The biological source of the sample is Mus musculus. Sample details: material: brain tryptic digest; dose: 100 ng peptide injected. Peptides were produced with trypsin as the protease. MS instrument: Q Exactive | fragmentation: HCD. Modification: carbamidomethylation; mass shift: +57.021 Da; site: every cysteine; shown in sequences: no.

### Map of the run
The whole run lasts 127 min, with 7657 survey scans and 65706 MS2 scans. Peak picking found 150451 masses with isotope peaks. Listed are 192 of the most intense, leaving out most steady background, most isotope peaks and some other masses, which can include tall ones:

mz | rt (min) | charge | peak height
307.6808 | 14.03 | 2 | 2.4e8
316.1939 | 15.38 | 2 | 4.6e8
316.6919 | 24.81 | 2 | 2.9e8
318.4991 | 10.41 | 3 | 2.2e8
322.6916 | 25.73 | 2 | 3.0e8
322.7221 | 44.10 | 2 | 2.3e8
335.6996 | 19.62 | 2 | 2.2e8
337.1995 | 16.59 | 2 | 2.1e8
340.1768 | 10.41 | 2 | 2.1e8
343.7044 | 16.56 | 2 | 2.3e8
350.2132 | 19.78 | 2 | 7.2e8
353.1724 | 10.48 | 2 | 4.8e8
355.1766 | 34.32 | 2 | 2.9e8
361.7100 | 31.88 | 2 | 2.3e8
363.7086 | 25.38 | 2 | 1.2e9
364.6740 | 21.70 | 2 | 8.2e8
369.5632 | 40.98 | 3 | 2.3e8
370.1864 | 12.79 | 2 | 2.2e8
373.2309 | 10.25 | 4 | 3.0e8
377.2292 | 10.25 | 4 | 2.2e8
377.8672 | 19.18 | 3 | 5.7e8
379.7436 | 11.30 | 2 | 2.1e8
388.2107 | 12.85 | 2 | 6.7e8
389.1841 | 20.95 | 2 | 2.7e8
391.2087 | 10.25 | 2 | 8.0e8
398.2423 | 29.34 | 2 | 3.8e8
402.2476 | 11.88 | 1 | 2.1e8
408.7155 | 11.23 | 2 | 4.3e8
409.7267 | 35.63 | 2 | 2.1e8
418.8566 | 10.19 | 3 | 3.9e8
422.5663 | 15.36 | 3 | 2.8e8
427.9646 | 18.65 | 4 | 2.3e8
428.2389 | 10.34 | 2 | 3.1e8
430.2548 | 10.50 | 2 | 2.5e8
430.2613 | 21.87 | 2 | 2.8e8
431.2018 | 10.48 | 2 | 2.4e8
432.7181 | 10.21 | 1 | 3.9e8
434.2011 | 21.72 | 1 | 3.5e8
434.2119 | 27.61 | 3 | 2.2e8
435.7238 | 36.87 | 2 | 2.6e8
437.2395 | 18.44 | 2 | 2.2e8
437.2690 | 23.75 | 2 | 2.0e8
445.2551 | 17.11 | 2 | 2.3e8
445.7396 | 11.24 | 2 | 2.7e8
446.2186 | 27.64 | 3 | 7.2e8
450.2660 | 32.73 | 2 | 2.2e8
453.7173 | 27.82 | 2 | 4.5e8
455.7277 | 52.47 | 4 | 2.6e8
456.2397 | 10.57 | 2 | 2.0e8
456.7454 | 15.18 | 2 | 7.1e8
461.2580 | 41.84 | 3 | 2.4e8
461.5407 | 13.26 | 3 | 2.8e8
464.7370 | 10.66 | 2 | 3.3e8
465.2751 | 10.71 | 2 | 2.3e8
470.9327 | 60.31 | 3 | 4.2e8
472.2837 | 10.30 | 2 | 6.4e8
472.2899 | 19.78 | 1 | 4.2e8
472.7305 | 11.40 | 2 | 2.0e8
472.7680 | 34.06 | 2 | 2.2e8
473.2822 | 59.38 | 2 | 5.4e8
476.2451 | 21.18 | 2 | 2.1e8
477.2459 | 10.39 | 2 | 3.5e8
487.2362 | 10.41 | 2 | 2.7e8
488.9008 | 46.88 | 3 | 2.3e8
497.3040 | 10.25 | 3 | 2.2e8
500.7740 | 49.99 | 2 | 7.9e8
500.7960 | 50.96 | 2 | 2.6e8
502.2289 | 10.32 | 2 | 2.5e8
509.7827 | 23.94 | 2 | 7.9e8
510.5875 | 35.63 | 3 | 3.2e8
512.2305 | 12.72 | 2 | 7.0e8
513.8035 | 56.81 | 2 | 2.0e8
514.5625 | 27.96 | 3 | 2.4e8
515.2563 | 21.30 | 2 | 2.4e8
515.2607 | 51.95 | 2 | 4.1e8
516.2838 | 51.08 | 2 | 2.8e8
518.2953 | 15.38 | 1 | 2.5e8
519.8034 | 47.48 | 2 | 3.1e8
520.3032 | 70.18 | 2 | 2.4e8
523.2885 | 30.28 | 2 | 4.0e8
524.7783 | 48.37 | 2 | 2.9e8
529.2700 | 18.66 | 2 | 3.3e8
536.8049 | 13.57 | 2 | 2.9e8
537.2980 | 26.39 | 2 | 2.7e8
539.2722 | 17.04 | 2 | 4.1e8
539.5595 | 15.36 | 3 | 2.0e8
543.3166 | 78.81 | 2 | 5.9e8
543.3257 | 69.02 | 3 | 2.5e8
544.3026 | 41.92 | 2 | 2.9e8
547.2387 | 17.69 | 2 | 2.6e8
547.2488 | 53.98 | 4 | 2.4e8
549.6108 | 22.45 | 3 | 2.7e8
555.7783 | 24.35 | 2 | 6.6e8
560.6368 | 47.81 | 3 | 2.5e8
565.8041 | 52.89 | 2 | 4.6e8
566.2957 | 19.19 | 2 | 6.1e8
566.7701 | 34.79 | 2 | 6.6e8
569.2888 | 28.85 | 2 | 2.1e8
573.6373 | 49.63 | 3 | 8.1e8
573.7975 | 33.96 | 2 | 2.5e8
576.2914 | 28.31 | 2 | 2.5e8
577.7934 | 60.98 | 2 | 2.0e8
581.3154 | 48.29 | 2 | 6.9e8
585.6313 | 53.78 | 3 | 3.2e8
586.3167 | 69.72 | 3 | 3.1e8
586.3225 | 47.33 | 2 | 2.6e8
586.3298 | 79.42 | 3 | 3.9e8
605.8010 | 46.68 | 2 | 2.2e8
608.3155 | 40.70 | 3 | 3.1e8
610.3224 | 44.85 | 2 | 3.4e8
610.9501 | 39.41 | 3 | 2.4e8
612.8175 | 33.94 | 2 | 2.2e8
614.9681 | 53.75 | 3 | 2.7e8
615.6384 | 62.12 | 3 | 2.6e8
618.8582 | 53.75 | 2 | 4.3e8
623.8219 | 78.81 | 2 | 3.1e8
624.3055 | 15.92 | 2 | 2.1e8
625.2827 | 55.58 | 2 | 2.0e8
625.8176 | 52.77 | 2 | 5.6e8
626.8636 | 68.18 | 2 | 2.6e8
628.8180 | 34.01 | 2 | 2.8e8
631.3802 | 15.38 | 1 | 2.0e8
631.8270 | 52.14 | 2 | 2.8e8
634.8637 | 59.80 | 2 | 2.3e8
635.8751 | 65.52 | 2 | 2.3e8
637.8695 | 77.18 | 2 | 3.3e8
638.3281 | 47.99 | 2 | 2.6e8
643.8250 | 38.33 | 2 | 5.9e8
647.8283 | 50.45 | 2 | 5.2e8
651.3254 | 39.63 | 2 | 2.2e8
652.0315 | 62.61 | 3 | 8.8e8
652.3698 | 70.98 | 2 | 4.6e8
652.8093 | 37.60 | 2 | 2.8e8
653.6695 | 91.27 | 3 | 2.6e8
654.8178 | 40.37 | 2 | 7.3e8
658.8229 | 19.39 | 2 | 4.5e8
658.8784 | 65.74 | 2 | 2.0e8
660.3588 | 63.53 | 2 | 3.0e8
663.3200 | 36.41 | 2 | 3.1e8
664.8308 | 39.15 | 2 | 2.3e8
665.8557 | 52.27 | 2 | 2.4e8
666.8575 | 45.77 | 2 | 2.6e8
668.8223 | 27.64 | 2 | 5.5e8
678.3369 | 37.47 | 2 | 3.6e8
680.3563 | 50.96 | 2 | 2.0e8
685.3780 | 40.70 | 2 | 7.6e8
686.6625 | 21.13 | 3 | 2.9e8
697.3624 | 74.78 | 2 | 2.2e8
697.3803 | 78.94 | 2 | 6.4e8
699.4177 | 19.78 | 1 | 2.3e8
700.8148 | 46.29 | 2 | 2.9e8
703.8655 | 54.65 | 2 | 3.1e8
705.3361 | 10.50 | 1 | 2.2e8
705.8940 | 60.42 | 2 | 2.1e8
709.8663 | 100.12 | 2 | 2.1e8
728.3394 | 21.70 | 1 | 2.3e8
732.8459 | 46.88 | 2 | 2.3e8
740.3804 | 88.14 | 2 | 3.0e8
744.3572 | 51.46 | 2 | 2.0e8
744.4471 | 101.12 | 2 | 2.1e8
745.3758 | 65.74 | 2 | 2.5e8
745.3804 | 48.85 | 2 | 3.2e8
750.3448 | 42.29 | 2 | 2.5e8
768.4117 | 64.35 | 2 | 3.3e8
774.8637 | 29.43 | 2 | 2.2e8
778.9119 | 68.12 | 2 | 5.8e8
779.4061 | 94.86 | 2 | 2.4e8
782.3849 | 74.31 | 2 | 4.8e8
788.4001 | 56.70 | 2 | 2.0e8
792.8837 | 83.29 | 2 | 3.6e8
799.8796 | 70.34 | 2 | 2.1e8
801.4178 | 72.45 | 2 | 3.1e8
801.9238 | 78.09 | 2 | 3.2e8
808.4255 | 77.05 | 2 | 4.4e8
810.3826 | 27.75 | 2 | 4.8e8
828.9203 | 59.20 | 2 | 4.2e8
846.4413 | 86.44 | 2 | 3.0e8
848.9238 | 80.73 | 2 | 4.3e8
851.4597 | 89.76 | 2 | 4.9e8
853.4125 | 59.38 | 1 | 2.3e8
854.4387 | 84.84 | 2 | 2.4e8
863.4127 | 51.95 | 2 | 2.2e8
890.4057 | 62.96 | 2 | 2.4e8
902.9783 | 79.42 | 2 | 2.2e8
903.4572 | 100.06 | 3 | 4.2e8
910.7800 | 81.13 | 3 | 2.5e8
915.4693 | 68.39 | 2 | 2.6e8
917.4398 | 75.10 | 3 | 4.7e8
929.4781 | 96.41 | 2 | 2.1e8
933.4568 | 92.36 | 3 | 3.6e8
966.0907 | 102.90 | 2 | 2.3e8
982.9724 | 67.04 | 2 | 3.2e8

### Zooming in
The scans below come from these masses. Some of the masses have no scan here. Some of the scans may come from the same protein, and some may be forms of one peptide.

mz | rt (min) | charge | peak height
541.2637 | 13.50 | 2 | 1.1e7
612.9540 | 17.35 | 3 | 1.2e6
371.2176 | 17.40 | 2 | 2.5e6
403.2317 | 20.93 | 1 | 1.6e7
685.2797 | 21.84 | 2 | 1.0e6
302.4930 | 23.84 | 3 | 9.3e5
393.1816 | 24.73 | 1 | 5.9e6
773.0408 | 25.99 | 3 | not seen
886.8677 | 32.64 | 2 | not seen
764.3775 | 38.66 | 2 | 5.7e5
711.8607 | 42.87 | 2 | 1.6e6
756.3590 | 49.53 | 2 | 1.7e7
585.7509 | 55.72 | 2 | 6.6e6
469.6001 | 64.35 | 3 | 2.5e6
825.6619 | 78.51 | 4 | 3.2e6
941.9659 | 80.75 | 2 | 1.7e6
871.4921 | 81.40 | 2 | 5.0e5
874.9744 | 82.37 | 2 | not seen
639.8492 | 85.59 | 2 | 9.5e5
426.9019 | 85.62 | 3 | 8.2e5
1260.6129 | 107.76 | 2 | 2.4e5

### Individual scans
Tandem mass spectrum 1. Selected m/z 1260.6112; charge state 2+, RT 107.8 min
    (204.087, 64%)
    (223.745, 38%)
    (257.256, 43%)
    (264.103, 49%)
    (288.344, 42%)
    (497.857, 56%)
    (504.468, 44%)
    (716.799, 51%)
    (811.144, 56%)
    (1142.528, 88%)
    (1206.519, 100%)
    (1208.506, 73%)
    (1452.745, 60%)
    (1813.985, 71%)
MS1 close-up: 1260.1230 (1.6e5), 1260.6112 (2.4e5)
Ion assignments: -
Rank 1: not identified

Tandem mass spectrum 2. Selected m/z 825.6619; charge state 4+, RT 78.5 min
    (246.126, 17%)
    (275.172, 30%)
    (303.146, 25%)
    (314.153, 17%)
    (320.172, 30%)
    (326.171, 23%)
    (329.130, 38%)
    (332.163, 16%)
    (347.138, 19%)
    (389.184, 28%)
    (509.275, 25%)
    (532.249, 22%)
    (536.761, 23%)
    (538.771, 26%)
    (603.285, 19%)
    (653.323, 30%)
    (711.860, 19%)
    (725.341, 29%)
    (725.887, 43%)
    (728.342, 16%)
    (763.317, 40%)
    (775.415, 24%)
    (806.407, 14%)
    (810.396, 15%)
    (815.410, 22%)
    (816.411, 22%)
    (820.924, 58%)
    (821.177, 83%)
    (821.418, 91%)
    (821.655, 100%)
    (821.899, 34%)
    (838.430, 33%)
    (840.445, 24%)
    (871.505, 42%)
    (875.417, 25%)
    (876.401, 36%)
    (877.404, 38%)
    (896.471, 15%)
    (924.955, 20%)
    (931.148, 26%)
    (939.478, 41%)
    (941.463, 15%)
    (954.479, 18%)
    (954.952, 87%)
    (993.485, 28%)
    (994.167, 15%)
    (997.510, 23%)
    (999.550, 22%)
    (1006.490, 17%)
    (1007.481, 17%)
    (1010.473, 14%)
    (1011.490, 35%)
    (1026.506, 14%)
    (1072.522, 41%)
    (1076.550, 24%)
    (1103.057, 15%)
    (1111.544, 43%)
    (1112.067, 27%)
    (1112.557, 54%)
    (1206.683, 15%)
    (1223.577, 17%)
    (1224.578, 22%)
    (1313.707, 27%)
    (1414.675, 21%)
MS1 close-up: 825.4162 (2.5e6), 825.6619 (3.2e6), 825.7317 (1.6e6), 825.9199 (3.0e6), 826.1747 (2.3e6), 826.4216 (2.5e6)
Ion assignments:
- y3+ +AGK, 275.17
- y5+ +AY, 509.28
- y7+ +TD, 725.34
- y8+ +I, 838.43
- y9+ +T, 939.48
- y10+ +H, 1076.55
- y10++, 538.77
- y13++ +GTA, 653.32
- y17++, 875.42
- y18++ +V, 924.96
- y19++ +H, 993.49
- b2+ +YR, 320.17
- b7+, 871.51
- b8+ +Q, 999.55
- b10+ +WQ, 1313.71
- b11++ +H, 725.89
- b12++ +V, 775.42
- b14++ +EL, 896.47
- b16++ +SD, 997.51
- b19++ +GTA, 1112.07
- b25+++, 954.48
- y8-NH3+, 821.42
- b2-NH3+, 303.15
- b19-H2O++, 1103.06
- p-H2O++++, 820.92
- p-NH3++++, 821.18
Rank 1: YRPLILDQWQHVELSDGTAHTITDAYAGK via the M+1 peak (0.90)
Protein: Ciliary neurotrophic factor receptor subunit alpha (Cntfr, O88507)

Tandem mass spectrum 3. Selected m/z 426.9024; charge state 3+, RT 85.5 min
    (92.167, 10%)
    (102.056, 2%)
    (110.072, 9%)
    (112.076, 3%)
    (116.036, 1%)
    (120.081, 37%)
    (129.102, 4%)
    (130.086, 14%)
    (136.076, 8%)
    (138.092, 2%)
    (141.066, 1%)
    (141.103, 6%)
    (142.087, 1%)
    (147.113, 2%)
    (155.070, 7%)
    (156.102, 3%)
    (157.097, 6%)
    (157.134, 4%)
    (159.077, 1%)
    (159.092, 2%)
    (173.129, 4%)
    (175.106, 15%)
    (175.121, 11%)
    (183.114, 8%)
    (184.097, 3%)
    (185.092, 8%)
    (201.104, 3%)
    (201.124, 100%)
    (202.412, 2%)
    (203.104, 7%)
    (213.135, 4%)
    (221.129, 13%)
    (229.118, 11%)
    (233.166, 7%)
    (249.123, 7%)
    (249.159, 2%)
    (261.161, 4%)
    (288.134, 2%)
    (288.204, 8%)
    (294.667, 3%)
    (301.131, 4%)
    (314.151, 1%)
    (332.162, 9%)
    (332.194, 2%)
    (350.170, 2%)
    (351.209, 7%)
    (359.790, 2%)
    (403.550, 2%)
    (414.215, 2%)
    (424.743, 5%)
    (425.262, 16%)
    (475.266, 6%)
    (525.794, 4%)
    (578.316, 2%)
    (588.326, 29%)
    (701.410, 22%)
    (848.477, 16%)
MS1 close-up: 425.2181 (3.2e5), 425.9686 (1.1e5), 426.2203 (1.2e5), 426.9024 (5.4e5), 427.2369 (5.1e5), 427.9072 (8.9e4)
Ion assignments:
- y1+ +R, 175.12
- y2+ +L, 288.20
- y3+ +H, 425.26
- y3++, 213.14
- y4+ +Y, 588.33
- y4++, 294.67
- y5+ +L, 701.41
- y5++, 351.21
- y6+ +F, 848.48
- y6++, 424.74
- y7++ +T, 475.27
- y8++ +T, 525.79
- b2+ +DL, 229.12
- a2+, 201.12
- int. TT-CO, 175.11
- int. TT-H2O, 185.09
- int. TT, 203.10
- int. TF-CO, 221.13
- int. FL-CO, 233.17
- int. TF, 249.12
- int. FL, 261.16
- int. YH, 301.13
- int. TTF-H2O, 332.16
- int. TTF, 350.17
- int. LYH, 414.22
- imm H, 110.07
- imm F, 120.08
- imm Y, 136.08
Rank 1: DLTTFLYHLR (0.99)
Protein: Solute carrier family 12 member 5 (Slc12a5, Q91V14)

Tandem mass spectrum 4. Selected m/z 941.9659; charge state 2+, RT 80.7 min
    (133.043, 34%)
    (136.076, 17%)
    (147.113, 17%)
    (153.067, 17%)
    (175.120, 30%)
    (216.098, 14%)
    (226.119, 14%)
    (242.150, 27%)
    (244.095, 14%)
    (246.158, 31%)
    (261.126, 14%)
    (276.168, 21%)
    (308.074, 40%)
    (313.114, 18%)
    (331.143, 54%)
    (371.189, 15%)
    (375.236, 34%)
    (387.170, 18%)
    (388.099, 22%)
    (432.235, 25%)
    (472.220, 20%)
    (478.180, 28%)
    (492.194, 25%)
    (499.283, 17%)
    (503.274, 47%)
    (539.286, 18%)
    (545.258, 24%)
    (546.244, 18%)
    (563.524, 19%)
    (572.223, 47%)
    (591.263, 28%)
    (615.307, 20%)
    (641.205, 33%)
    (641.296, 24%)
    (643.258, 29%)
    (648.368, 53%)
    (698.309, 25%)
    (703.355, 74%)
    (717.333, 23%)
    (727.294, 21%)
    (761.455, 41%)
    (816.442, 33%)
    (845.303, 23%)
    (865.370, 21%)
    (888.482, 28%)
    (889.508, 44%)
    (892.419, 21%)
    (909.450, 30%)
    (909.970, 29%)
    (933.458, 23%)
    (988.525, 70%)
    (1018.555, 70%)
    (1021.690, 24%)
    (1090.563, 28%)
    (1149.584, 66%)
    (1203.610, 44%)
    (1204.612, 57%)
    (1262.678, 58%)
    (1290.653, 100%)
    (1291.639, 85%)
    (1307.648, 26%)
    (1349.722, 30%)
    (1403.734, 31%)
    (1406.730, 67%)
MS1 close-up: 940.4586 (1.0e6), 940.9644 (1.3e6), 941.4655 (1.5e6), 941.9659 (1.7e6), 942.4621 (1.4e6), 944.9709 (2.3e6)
Ion assignments:
- y1+ +R, 175.12
- y2+ +T, 276.17
- y3+ +V, 375.24
- y6+ +SSV, 648.37
- y7+ +I, 761.46
- y8+ +Q, 889.51
- y9+ +E, 1018.56
- y10+ +M, 1149.58
- y11+ +L, 1262.68
- y12+ +S, 1349.72
- y13+ +G, 1406.73
- b9+, 865.37
- b3-H2O+, 244.10
- p-NH3++, 933.46
Rank 1: SSSSQGSLMEQISSVVTR (0.99)
Protein: Metabotropic glutamate receptor 5 (Grm5, Q3UVX5)

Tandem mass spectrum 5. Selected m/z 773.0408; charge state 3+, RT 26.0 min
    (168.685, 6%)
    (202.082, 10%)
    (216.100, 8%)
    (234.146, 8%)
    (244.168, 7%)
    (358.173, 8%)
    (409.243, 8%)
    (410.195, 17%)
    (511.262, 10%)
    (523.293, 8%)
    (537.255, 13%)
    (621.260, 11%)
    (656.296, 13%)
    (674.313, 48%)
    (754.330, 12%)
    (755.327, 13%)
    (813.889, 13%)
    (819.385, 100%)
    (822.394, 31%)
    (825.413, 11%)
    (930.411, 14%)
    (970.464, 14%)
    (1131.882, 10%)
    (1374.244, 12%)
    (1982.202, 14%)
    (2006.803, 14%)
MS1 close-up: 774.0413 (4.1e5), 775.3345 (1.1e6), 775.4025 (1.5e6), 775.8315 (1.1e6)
Ion assignments:
- y2+ +SK, 234.15
- y5+ +STD, 537.26
- y8+ +PAN, 819.39
- y8++, 410.20
- y16++, 822.39
- b3+ +KND, 358.17
- b6+ +TSQ, 674.31
- y9-NH3+, 930.41
- y16-NH3++, 813.89
- b6-H2O+, 656.30
- b7-NH3+, 754.33
- int. NS, 202.08
- int. SQ, 216.10
- int. PPTL, 409.24
- int. PPTLN, 523.29
Rank 1: KNDTSQPPTLNSSQPANSTDSK (0.60); none of these (0.40)
Protein: SH3 and multiple ankyrin repeat domains protein 2 (Shank2, Q80Z38), if the peptide is right

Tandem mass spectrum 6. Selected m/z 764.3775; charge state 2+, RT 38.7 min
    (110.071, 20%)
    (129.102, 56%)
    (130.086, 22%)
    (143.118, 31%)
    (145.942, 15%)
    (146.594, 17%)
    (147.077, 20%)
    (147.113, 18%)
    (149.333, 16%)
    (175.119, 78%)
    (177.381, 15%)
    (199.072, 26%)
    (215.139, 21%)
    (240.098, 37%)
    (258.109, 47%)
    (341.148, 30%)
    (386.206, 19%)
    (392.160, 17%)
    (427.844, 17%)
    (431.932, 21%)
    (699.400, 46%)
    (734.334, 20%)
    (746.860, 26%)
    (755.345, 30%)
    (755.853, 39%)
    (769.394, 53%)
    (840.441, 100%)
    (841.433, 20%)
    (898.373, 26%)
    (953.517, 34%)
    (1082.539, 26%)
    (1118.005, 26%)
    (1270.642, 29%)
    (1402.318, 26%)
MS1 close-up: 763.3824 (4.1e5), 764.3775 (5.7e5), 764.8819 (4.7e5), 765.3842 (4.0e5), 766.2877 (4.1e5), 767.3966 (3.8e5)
Ion assignments:
- y1+ +R, 175.12
- y6+, 769.39
- y7+ +A, 840.44
- y8+ +L, 953.52
- y11+ +TSE, 1270.64
- b2+ +EQ, 258.11
- b2-H2O+, 240.10
- b3-H2O+, 341.15
- imm H, 110.07
Rank 1: EQTSELASELQHR (0.99)
Protein: GRIP1-associated protein 1 (Gripap1, Q8VD04)

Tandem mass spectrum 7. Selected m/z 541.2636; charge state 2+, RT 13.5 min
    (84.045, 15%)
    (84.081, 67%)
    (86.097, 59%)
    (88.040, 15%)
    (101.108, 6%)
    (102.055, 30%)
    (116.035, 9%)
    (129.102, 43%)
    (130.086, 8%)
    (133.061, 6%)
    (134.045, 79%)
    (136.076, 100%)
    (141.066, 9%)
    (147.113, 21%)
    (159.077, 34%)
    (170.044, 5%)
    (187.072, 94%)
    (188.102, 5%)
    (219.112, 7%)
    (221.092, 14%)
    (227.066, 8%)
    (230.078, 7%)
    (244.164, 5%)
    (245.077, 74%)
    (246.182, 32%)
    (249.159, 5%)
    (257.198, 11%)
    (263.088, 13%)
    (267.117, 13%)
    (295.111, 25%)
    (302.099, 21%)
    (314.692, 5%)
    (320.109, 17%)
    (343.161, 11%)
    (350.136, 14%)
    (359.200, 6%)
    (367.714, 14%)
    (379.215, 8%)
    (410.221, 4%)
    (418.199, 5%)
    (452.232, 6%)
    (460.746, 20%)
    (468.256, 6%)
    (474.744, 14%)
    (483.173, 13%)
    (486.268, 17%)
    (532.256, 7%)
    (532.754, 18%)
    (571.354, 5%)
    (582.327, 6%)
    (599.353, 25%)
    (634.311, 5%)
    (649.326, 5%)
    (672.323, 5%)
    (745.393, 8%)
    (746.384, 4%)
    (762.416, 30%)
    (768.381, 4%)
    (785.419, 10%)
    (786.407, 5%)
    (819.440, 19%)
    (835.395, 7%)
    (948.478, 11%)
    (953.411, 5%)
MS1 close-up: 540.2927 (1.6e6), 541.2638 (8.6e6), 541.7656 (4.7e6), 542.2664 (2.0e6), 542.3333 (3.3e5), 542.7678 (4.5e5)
Ion assignments:
- y1+ +D, 134.05
- y2+ +E, 263.09
- y3+ +G, 320.11
- y4+ +Y, 483.17
- b2+ +KK, 257.20
- b4+ +ND, 486.27
- b5+ +I, 599.35
- b6+ +Y, 762.42
- b7+ +G, 819.44
- b7++, 410.22
- b8+ +E, 948.48
- b8++, 474.74
- y1-H2O+, 116.04
- y2-H2O+, 245.08
- y3-H2O+, 302.10
- b4-H2O+, 468.26
- b5-NH3+, 582.33
- b6-NH3+, 745.39
- a1+, 101.11
- a5+, 571.35
- p-H2O++, 532.26
- p-NH3++, 532.75
- int. GE-CO, 159.08
- int. GE, 187.07
- int. YG, 221.09
- int. ND, 230.08
- int. NDI, 343.16
- int. YGE, 350.14
- imm E-H2O, 84.05
- imm K-NH3, 84.08
- imm L/I, 86.10
- imm D, 88.04
- imm E, 102.06
- imm Y, 136.08
Rank 1: KKNDIYGED (0.99)
Protein: Rab GDP dissociation inhibitor beta (Gdi2, Q61598)

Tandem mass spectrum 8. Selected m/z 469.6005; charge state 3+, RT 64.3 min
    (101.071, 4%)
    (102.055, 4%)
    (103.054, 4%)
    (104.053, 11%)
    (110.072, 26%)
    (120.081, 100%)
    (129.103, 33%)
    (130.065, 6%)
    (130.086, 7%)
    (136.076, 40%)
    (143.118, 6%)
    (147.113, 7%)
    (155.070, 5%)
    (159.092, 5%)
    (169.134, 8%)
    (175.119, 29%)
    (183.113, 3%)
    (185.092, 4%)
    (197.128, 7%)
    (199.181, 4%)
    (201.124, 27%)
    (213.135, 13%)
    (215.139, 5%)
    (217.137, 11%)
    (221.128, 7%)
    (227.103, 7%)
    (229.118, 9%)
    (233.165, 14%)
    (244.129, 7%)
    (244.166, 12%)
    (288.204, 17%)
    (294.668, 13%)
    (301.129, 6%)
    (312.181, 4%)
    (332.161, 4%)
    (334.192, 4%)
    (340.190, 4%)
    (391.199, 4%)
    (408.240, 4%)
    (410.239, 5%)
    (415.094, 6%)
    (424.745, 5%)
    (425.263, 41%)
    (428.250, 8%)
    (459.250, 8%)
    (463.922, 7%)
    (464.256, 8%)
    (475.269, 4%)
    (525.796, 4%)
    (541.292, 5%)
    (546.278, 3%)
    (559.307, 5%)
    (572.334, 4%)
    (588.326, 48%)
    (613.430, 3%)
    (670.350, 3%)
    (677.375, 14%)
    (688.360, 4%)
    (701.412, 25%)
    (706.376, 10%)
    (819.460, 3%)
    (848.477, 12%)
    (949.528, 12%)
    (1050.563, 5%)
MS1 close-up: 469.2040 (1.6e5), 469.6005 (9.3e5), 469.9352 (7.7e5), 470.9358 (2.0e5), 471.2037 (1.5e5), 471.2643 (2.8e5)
Against scan 3, this peptide measures about 128.09 Da heavier. The peaks in common include that scan's y3++, y4+, y4++, y5+, y6+, y6++, y7++ and y8++.
Ion assignments:
- y1+ +R, 175.12
- y2+ +L, 288.20
- y3+ +H, 425.26
- y3++, 213.14
- y4+ +Y, 588.33
- y4++, 294.67
- y5+ +L, 701.41
- y6+ +F, 848.48
- y6++, 424.75
- y7+ +T, 949.53
- y7++, 475.27
- y8+ +T, 1050.56
- y8++, 525.80
- b2+ +KD, 244.13
- b5+ +LTT, 559.31
- b6+ +F, 706.38
- b7+ +L, 819.46
- b7++, 410.24
- y3-NH3+, 408.24
- b2-NH3+, 227.10
- b3-NH3+, 340.19
- b5-H2O+, 541.29
- b6-H2O+, 688.36
- p-NH3+++, 463.92
- int. LT-H2O, 197.13
- int. DL-CO, 201.12
- int. LT, 215.14
- int. DL, 229.12
- int. YH, 301.13
- imm H, 110.07
- imm F, 120.08
- imm Y, 136.08
- p-NH3+++ M+1, 464.26
Rank 1: KDLTTFLYHLR (0.99)
Protein: Solute carrier family 12 member 5 (Slc12a5, Q91V14)

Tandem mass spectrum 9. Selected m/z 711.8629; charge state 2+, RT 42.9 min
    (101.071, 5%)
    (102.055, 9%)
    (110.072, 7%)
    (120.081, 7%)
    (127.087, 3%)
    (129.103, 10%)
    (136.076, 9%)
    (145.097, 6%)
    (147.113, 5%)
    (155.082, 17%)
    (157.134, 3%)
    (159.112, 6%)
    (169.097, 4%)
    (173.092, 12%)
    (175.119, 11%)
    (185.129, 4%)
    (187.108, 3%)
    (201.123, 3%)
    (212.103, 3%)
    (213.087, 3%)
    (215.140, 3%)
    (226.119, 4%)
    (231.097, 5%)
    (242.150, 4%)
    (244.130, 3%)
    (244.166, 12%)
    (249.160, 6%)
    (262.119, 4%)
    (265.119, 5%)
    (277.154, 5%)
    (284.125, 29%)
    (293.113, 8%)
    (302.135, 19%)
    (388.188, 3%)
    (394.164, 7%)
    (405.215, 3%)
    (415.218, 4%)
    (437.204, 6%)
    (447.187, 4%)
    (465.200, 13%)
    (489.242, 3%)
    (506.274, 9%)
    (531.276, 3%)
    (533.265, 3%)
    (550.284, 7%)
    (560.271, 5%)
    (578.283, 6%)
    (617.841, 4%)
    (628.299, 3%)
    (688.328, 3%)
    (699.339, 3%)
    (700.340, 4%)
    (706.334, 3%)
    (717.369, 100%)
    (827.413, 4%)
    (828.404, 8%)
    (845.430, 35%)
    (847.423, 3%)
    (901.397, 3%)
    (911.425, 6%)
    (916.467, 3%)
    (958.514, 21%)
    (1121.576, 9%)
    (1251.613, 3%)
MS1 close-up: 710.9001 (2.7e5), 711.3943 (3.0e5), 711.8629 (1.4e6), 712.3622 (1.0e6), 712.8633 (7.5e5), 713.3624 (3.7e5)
Ion assignments:
- y1+ +R, 175.12
- y4+ +PAY, 506.27
- y6+ +PN, 717.37
- y7+ +Q, 845.43
- y8+ +L, 958.51
- y9+ +Y, 1121.58
- b2+ +AT, 173.09
- b3+ +E, 302.14
- b4+ +Y, 465.20
- b5+ +L, 578.28
- y4-NH3+, 489.24
- y6-NH3+, 700.34
- y7-NH3+, 828.40
- b2-H2O+, 155.08
- b3-H2O+, 284.13
- b4-H2O+, 447.19
- b5-H2O+, 560.27
- b6-H2O+, 688.33
- a2+, 145.10
- a4+, 437.20
- a5+, 550.28
- int. PA, 169.10
- int. PN, 212.10
- int. TE-H2O, 213.09
- int. QP, 226.12
- int. TE, 231.10
- int. LQ, 242.15
- int. YL-CO, 249.16
- int. EY-CO, 265.12
- int. YL, 277.15
- int. EY, 293.11
- int. TEY, 394.16
- int. YLQ, 405.22
- imm Q, 101.07
- imm E, 102.06
- imm Y, 136.08
Rank 1: ATEYLQPNPAYR (0.99)
Protein: SH3-domain GRB2-like 3 (Sh3gl3, A0A0R4J0B8)

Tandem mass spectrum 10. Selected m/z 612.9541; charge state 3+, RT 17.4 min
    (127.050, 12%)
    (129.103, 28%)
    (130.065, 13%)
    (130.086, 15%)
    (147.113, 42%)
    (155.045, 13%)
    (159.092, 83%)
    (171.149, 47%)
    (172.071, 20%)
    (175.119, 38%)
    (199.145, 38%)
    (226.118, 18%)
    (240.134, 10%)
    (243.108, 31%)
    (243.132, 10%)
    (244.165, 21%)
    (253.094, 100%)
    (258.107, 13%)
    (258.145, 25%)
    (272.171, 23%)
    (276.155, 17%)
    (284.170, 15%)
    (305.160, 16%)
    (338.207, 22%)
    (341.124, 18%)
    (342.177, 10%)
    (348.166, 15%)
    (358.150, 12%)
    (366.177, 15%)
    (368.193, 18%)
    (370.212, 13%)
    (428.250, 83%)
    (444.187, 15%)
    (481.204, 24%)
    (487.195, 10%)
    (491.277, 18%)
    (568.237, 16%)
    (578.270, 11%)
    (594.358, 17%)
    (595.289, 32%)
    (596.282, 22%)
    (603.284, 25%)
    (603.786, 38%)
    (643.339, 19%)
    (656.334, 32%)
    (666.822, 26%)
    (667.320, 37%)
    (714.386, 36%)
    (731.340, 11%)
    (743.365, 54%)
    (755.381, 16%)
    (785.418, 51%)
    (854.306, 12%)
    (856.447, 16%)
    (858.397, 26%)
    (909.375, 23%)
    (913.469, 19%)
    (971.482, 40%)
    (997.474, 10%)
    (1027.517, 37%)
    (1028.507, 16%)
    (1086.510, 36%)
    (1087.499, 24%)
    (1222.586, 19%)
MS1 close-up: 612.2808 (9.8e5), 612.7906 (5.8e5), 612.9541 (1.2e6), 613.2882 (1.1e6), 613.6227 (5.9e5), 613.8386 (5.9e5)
Ion assignments:
- y1+ +K, 147.11
- y2+ +H, 284.17
- y6+, 755.38
- y8+ +NQ, 997.47
- y10+ +PQ, 1222.59
- b2+ +GN, 172.07
- b3+ +W, 358.15
- b4+ +E, 487.20
- y1-H2O+, 129.10
- y1-NH3+, 130.09
- y10-NH3++, 603.28
- y11-H2O++, 666.82
- y11-NH3++, 667.32
- y12-H2O++, 731.34
- b2-NH3+, 155.05
- b3-NH3+, 341.12
- int. WEQ, 444.19
- imm W, 159.09
Rank 1: GNWEQPQNQNQTQHK (0.98)
Protein: Ubiquitin-associated protein 2-like (Ubap2l, Q80X50)
Probable co-eluting peptide: HDIDSPPASER, 2+, precursor 612.28. Ions: y1+ 175.12, b2+ 253.09, b3+ 366.18, b4+ 481.20, b5+ 568.24, y6+ 656.33, y7+ 743.37, y8+ 858.40, y9+ 971.48, y10+ 1086.51

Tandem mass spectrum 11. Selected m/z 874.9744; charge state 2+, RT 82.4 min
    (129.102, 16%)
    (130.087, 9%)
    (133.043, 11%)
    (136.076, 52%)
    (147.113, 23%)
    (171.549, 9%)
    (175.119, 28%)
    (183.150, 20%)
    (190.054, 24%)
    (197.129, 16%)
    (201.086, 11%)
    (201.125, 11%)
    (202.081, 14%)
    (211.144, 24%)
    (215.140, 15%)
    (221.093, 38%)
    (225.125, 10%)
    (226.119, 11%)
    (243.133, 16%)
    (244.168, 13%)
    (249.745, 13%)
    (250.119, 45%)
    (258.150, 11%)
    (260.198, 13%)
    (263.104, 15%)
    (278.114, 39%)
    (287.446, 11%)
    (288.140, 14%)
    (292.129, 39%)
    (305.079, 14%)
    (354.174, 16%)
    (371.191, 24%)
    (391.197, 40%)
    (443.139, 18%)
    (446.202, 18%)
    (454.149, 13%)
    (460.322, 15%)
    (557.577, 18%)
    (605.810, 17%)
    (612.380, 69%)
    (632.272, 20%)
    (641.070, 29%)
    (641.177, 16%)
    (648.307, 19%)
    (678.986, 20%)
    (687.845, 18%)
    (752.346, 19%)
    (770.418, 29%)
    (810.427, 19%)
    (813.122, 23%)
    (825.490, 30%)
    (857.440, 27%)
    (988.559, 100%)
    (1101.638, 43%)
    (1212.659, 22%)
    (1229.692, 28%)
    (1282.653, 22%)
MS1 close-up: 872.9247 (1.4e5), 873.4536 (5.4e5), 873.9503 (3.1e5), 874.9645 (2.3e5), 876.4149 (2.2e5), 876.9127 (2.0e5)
Ion assignments:
- y1+ +R, 175.12
- y6+, 612.38
- y8+ +NV, 825.49
- y9+ +Y, 988.56
- y10+ +I, 1101.64
- y11+ +Q, 1229.69
- b2+ +NY, 278.11
- b3+ +L, 391.20
- b5+ +EQ, 648.31
- y11-NH3+, 1212.66
- a2+, 250.12
- int. LEQ, 371.19
- imm Y, 136.08
Rank 1: NYLEQIYNVPVAAVR (0.99)
Protein: Large ribosomal subunit protein uL23m (Mrpl23, O35972)

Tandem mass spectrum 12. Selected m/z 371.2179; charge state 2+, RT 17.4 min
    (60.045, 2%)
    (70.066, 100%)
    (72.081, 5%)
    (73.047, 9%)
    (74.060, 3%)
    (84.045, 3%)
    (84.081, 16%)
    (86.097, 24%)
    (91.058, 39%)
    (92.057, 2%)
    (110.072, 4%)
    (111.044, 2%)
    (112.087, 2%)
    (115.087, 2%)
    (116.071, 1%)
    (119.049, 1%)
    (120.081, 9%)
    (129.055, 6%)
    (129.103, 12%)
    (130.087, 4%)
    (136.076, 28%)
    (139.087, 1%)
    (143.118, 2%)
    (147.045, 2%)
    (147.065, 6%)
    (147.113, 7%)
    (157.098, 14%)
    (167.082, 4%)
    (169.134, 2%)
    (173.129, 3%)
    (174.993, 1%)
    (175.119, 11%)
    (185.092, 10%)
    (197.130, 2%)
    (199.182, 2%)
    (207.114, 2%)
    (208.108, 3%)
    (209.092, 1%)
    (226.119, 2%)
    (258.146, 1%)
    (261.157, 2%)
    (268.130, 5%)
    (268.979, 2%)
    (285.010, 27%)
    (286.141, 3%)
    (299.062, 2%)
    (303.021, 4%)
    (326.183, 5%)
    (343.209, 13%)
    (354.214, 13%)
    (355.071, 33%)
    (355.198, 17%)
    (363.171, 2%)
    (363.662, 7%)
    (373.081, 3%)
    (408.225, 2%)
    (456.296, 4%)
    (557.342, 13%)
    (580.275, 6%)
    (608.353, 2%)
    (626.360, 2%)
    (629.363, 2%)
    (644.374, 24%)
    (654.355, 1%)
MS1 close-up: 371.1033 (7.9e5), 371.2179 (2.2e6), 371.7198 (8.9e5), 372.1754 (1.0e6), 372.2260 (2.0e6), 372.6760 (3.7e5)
Ion assignments:
- y1+ +R, 175.12
- y3+ +PA, 343.21
- y4+ +L, 456.30
- y5+ +T, 557.34
- y6+ +S, 644.37
- b2+ +PS, 185.09
- b3+ +T, 286.14
- y3-NH3+, 326.18
- y6-H2O+, 626.36
- b2-H2O+, 167.08
- b3-H2O+, 268.13
- a2+, 157.10
- a3+, 258.15
- imm S, 60.05
- imm P, 70.07
- imm T, 74.06
- imm L/I, 86.10
- imm R-NH3, 112.09
Rank 1: PSTLPAR (0.75); none of these (0.25)

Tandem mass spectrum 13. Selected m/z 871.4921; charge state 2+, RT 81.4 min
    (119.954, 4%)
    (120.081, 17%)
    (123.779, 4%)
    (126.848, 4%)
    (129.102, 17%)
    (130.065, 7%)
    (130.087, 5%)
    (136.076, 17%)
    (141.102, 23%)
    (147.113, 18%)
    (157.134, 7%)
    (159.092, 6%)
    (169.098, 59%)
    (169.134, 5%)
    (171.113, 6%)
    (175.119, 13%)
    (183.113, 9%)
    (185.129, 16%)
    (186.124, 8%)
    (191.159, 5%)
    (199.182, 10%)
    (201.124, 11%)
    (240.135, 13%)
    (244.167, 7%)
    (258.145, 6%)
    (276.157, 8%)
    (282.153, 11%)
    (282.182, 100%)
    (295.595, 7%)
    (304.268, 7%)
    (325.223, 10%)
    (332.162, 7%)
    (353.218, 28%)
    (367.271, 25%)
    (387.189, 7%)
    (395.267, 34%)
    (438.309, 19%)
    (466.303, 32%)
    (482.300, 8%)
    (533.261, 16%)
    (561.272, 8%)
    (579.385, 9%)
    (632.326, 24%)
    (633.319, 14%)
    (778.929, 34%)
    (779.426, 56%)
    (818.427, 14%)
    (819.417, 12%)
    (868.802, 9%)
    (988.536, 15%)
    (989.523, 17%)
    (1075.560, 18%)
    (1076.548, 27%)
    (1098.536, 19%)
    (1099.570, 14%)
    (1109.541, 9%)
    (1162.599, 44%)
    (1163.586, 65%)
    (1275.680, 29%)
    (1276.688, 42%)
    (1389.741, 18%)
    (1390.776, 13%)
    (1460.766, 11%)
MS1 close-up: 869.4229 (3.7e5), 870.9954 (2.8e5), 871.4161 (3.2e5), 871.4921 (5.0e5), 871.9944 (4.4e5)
Ion assignments:
- y1+ +K, 147.11
- y2+ +E, 276.16
- y4+ +EQ, 533.26
- y5+ +V, 632.33
- y7+ +SV, 818.43
- y9+ +GI, 988.54
- y10+ +S, 1075.56
- y11+ +S, 1162.60
- y12+ +I, 1275.68
- y15++ +PAL, 778.93
- b2+ +IA, 185.13
- b3+ +P, 282.18
- b4+ +A, 353.22
- b5+ +L, 466.30
- b6+ +I, 579.39
- y1-H2O+, 129.10
- y1-NH3+, 130.09
- y2-H2O+, 258.15
- y3-NH3+, 387.19
- a2+, 157.13
- a4+, 325.22
- a5+, 438.31
- int. APA, 240.14
- int. PALI, 395.27
- int. PALIS, 482.30
- y15++ M+1, 779.43
- y12+ M+1, 1276.69
Rank 1: IAPALISSGISVVEQEK via the M+1 peak (0.90)
Protein: Gamma-enolase (Eno2, P17183)

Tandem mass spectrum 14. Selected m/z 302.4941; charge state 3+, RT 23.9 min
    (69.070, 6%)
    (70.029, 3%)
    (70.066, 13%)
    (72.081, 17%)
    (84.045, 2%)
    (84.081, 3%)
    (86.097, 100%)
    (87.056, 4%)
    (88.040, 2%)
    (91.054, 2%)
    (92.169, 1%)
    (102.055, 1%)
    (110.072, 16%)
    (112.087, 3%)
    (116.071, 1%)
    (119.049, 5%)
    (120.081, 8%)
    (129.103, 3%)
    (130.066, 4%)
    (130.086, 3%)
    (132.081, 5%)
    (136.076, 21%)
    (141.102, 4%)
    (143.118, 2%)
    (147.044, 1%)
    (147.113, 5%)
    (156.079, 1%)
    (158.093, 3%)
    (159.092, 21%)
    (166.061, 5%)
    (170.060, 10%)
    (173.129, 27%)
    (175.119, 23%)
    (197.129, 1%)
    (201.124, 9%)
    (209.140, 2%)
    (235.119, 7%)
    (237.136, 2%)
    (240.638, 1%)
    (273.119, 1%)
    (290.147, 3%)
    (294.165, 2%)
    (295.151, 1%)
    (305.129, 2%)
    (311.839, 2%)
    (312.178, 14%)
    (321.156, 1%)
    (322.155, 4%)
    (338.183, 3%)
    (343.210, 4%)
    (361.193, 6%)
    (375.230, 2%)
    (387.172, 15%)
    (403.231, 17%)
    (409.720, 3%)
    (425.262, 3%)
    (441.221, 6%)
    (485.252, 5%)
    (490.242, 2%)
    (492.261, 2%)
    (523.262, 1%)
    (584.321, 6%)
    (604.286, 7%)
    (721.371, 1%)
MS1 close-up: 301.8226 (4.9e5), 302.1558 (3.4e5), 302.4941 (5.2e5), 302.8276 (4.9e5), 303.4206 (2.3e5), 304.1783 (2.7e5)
Ion assignments:
- y1+ +R, 175.12
- y2+ +Y, 338.18
- y3+ +F, 485.25
- y4+ +V, 584.32
- y5++ +H, 361.19
- y6++ +P, 409.72
- b3+ +SPH, 322.16
- y1-NH3+, 158.09
- y2-NH3+, 321.16
- imm P, 70.07
- imm V, 72.08
- imm H, 110.07
- imm R-NH3, 112.09
- imm F, 120.08
- imm Y, 136.08
Rank 1: SPHVFYR (0.99)
Protein: Ubiquitin carboxyl-terminal hydrolase 9X (Usp9x, P70398)

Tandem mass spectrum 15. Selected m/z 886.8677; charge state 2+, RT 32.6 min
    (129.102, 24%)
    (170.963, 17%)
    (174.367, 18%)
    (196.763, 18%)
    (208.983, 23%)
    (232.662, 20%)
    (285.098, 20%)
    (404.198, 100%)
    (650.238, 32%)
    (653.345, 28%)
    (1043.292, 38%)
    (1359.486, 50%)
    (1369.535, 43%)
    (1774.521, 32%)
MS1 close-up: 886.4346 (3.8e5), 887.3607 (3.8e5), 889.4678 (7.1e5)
Ion assignments:
- y3+ +PCK, 404.20
- y10+, 1359.49
- b11+, 1369.54
- y1-H2O+, 129.10
Rank 1: KGEVSCCWTCTPCK (0.60); none of these (0.40)
Protein: Metabotropic glutamate receptor 5 (Grm5, Q3UVX5), if the peptide is right

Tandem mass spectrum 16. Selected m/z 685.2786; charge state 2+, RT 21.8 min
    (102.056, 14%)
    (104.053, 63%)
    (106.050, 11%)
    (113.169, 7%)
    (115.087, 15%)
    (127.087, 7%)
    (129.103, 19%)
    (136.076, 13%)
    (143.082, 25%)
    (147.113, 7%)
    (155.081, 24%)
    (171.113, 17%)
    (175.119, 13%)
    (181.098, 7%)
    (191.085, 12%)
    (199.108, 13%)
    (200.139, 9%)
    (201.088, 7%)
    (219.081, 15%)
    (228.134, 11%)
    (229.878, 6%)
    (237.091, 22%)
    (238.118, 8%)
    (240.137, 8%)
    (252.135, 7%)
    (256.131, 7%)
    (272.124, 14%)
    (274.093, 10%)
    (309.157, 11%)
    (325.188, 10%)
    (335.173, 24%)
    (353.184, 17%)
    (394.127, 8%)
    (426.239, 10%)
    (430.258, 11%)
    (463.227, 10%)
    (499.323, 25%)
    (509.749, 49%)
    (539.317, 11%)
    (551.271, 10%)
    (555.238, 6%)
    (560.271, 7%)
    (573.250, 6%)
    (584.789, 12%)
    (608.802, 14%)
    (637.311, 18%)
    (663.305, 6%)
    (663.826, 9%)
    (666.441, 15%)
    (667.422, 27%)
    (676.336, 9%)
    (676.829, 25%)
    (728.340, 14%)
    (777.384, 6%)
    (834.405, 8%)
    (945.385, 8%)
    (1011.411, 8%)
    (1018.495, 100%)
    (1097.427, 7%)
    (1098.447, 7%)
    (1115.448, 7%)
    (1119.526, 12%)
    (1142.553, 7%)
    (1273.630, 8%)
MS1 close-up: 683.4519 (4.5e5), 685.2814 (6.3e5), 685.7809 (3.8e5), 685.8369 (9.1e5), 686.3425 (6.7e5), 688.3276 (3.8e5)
Ion assignments:
- y1+ +S, 106.05
- y2+ +M, 237.09
- b2+ +AA, 143.08
- b3+ +E, 272.12
- b6+ +ATE, 573.25
- b9+ +DQE, 945.39
- y2-H2O+, 219.08
- b6-H2O+, 555.24
- b11-H2O+, 1115.45
- a2+, 115.09
- imm E, 102.06
- imm M, 104.05
Rank 1: AAEATEDQETSMS (0.99)
Protein: Caytaxin (Atcay, Q8BHE3)
Probable co-eluting peptide: PGPTPSGTNVGSSGR, 2+, precursor 685.84. Ions: b2+ 155.08, y1+ 175.12, b3+ 252.14, b4+ 353.18, y5+ 463.23, y7+ 676.34, y8+ 777.38, y9+ 834.41, y11+ 1018.50

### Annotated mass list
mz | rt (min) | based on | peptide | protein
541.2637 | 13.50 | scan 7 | KKNDIYGED | Gdi2
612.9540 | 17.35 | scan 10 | GNWEQPQNQNQTQHK | Ubap2l
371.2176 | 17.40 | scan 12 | PSTLPAR (uncertain) | -
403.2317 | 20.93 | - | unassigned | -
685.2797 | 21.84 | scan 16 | AAEATEDQETSMS | Atcay
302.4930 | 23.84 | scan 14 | SPHVFYR | Usp9x
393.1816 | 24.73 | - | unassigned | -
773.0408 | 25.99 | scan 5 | KNDTSQPPTLNSSQPANSTDSK (uncertain) | Shank2, if the peptide is right
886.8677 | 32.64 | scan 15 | KGEVSCCWTCTPCK (uncertain) | Grm5, if the peptide is right
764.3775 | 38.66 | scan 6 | EQTSELASELQHR | Gripap1
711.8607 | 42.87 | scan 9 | ATEYLQPNPAYR | Sh3gl3
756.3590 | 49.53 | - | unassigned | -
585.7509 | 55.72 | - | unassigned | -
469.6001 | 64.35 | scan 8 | KDLTTFLYHLR | Slc12a5
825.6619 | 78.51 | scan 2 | YRPLILDQWQHVELSDGTAHTITDAYAGK via the M+1 peak | Cntfr
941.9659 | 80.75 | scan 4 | SSSSQGSLMEQISSVVTR | Grm5
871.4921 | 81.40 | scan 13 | IAPALISSGISVVEQEK via the M+1 peak | Eno2
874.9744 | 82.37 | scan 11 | NYLEQIYNVPVAAVR | Mrpl23
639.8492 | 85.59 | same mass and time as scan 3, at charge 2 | DLTTFLYHLR | Slc12a5
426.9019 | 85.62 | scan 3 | DLTTFLYHLR | Slc12a5
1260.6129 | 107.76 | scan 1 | unassigned | -

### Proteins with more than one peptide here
- Scans 3 and 8: 2 peptides of Solute carrier family 12 member 5 (Slc12a5, Q91V14). These scans cover residues 896-906 of its 1138 residues.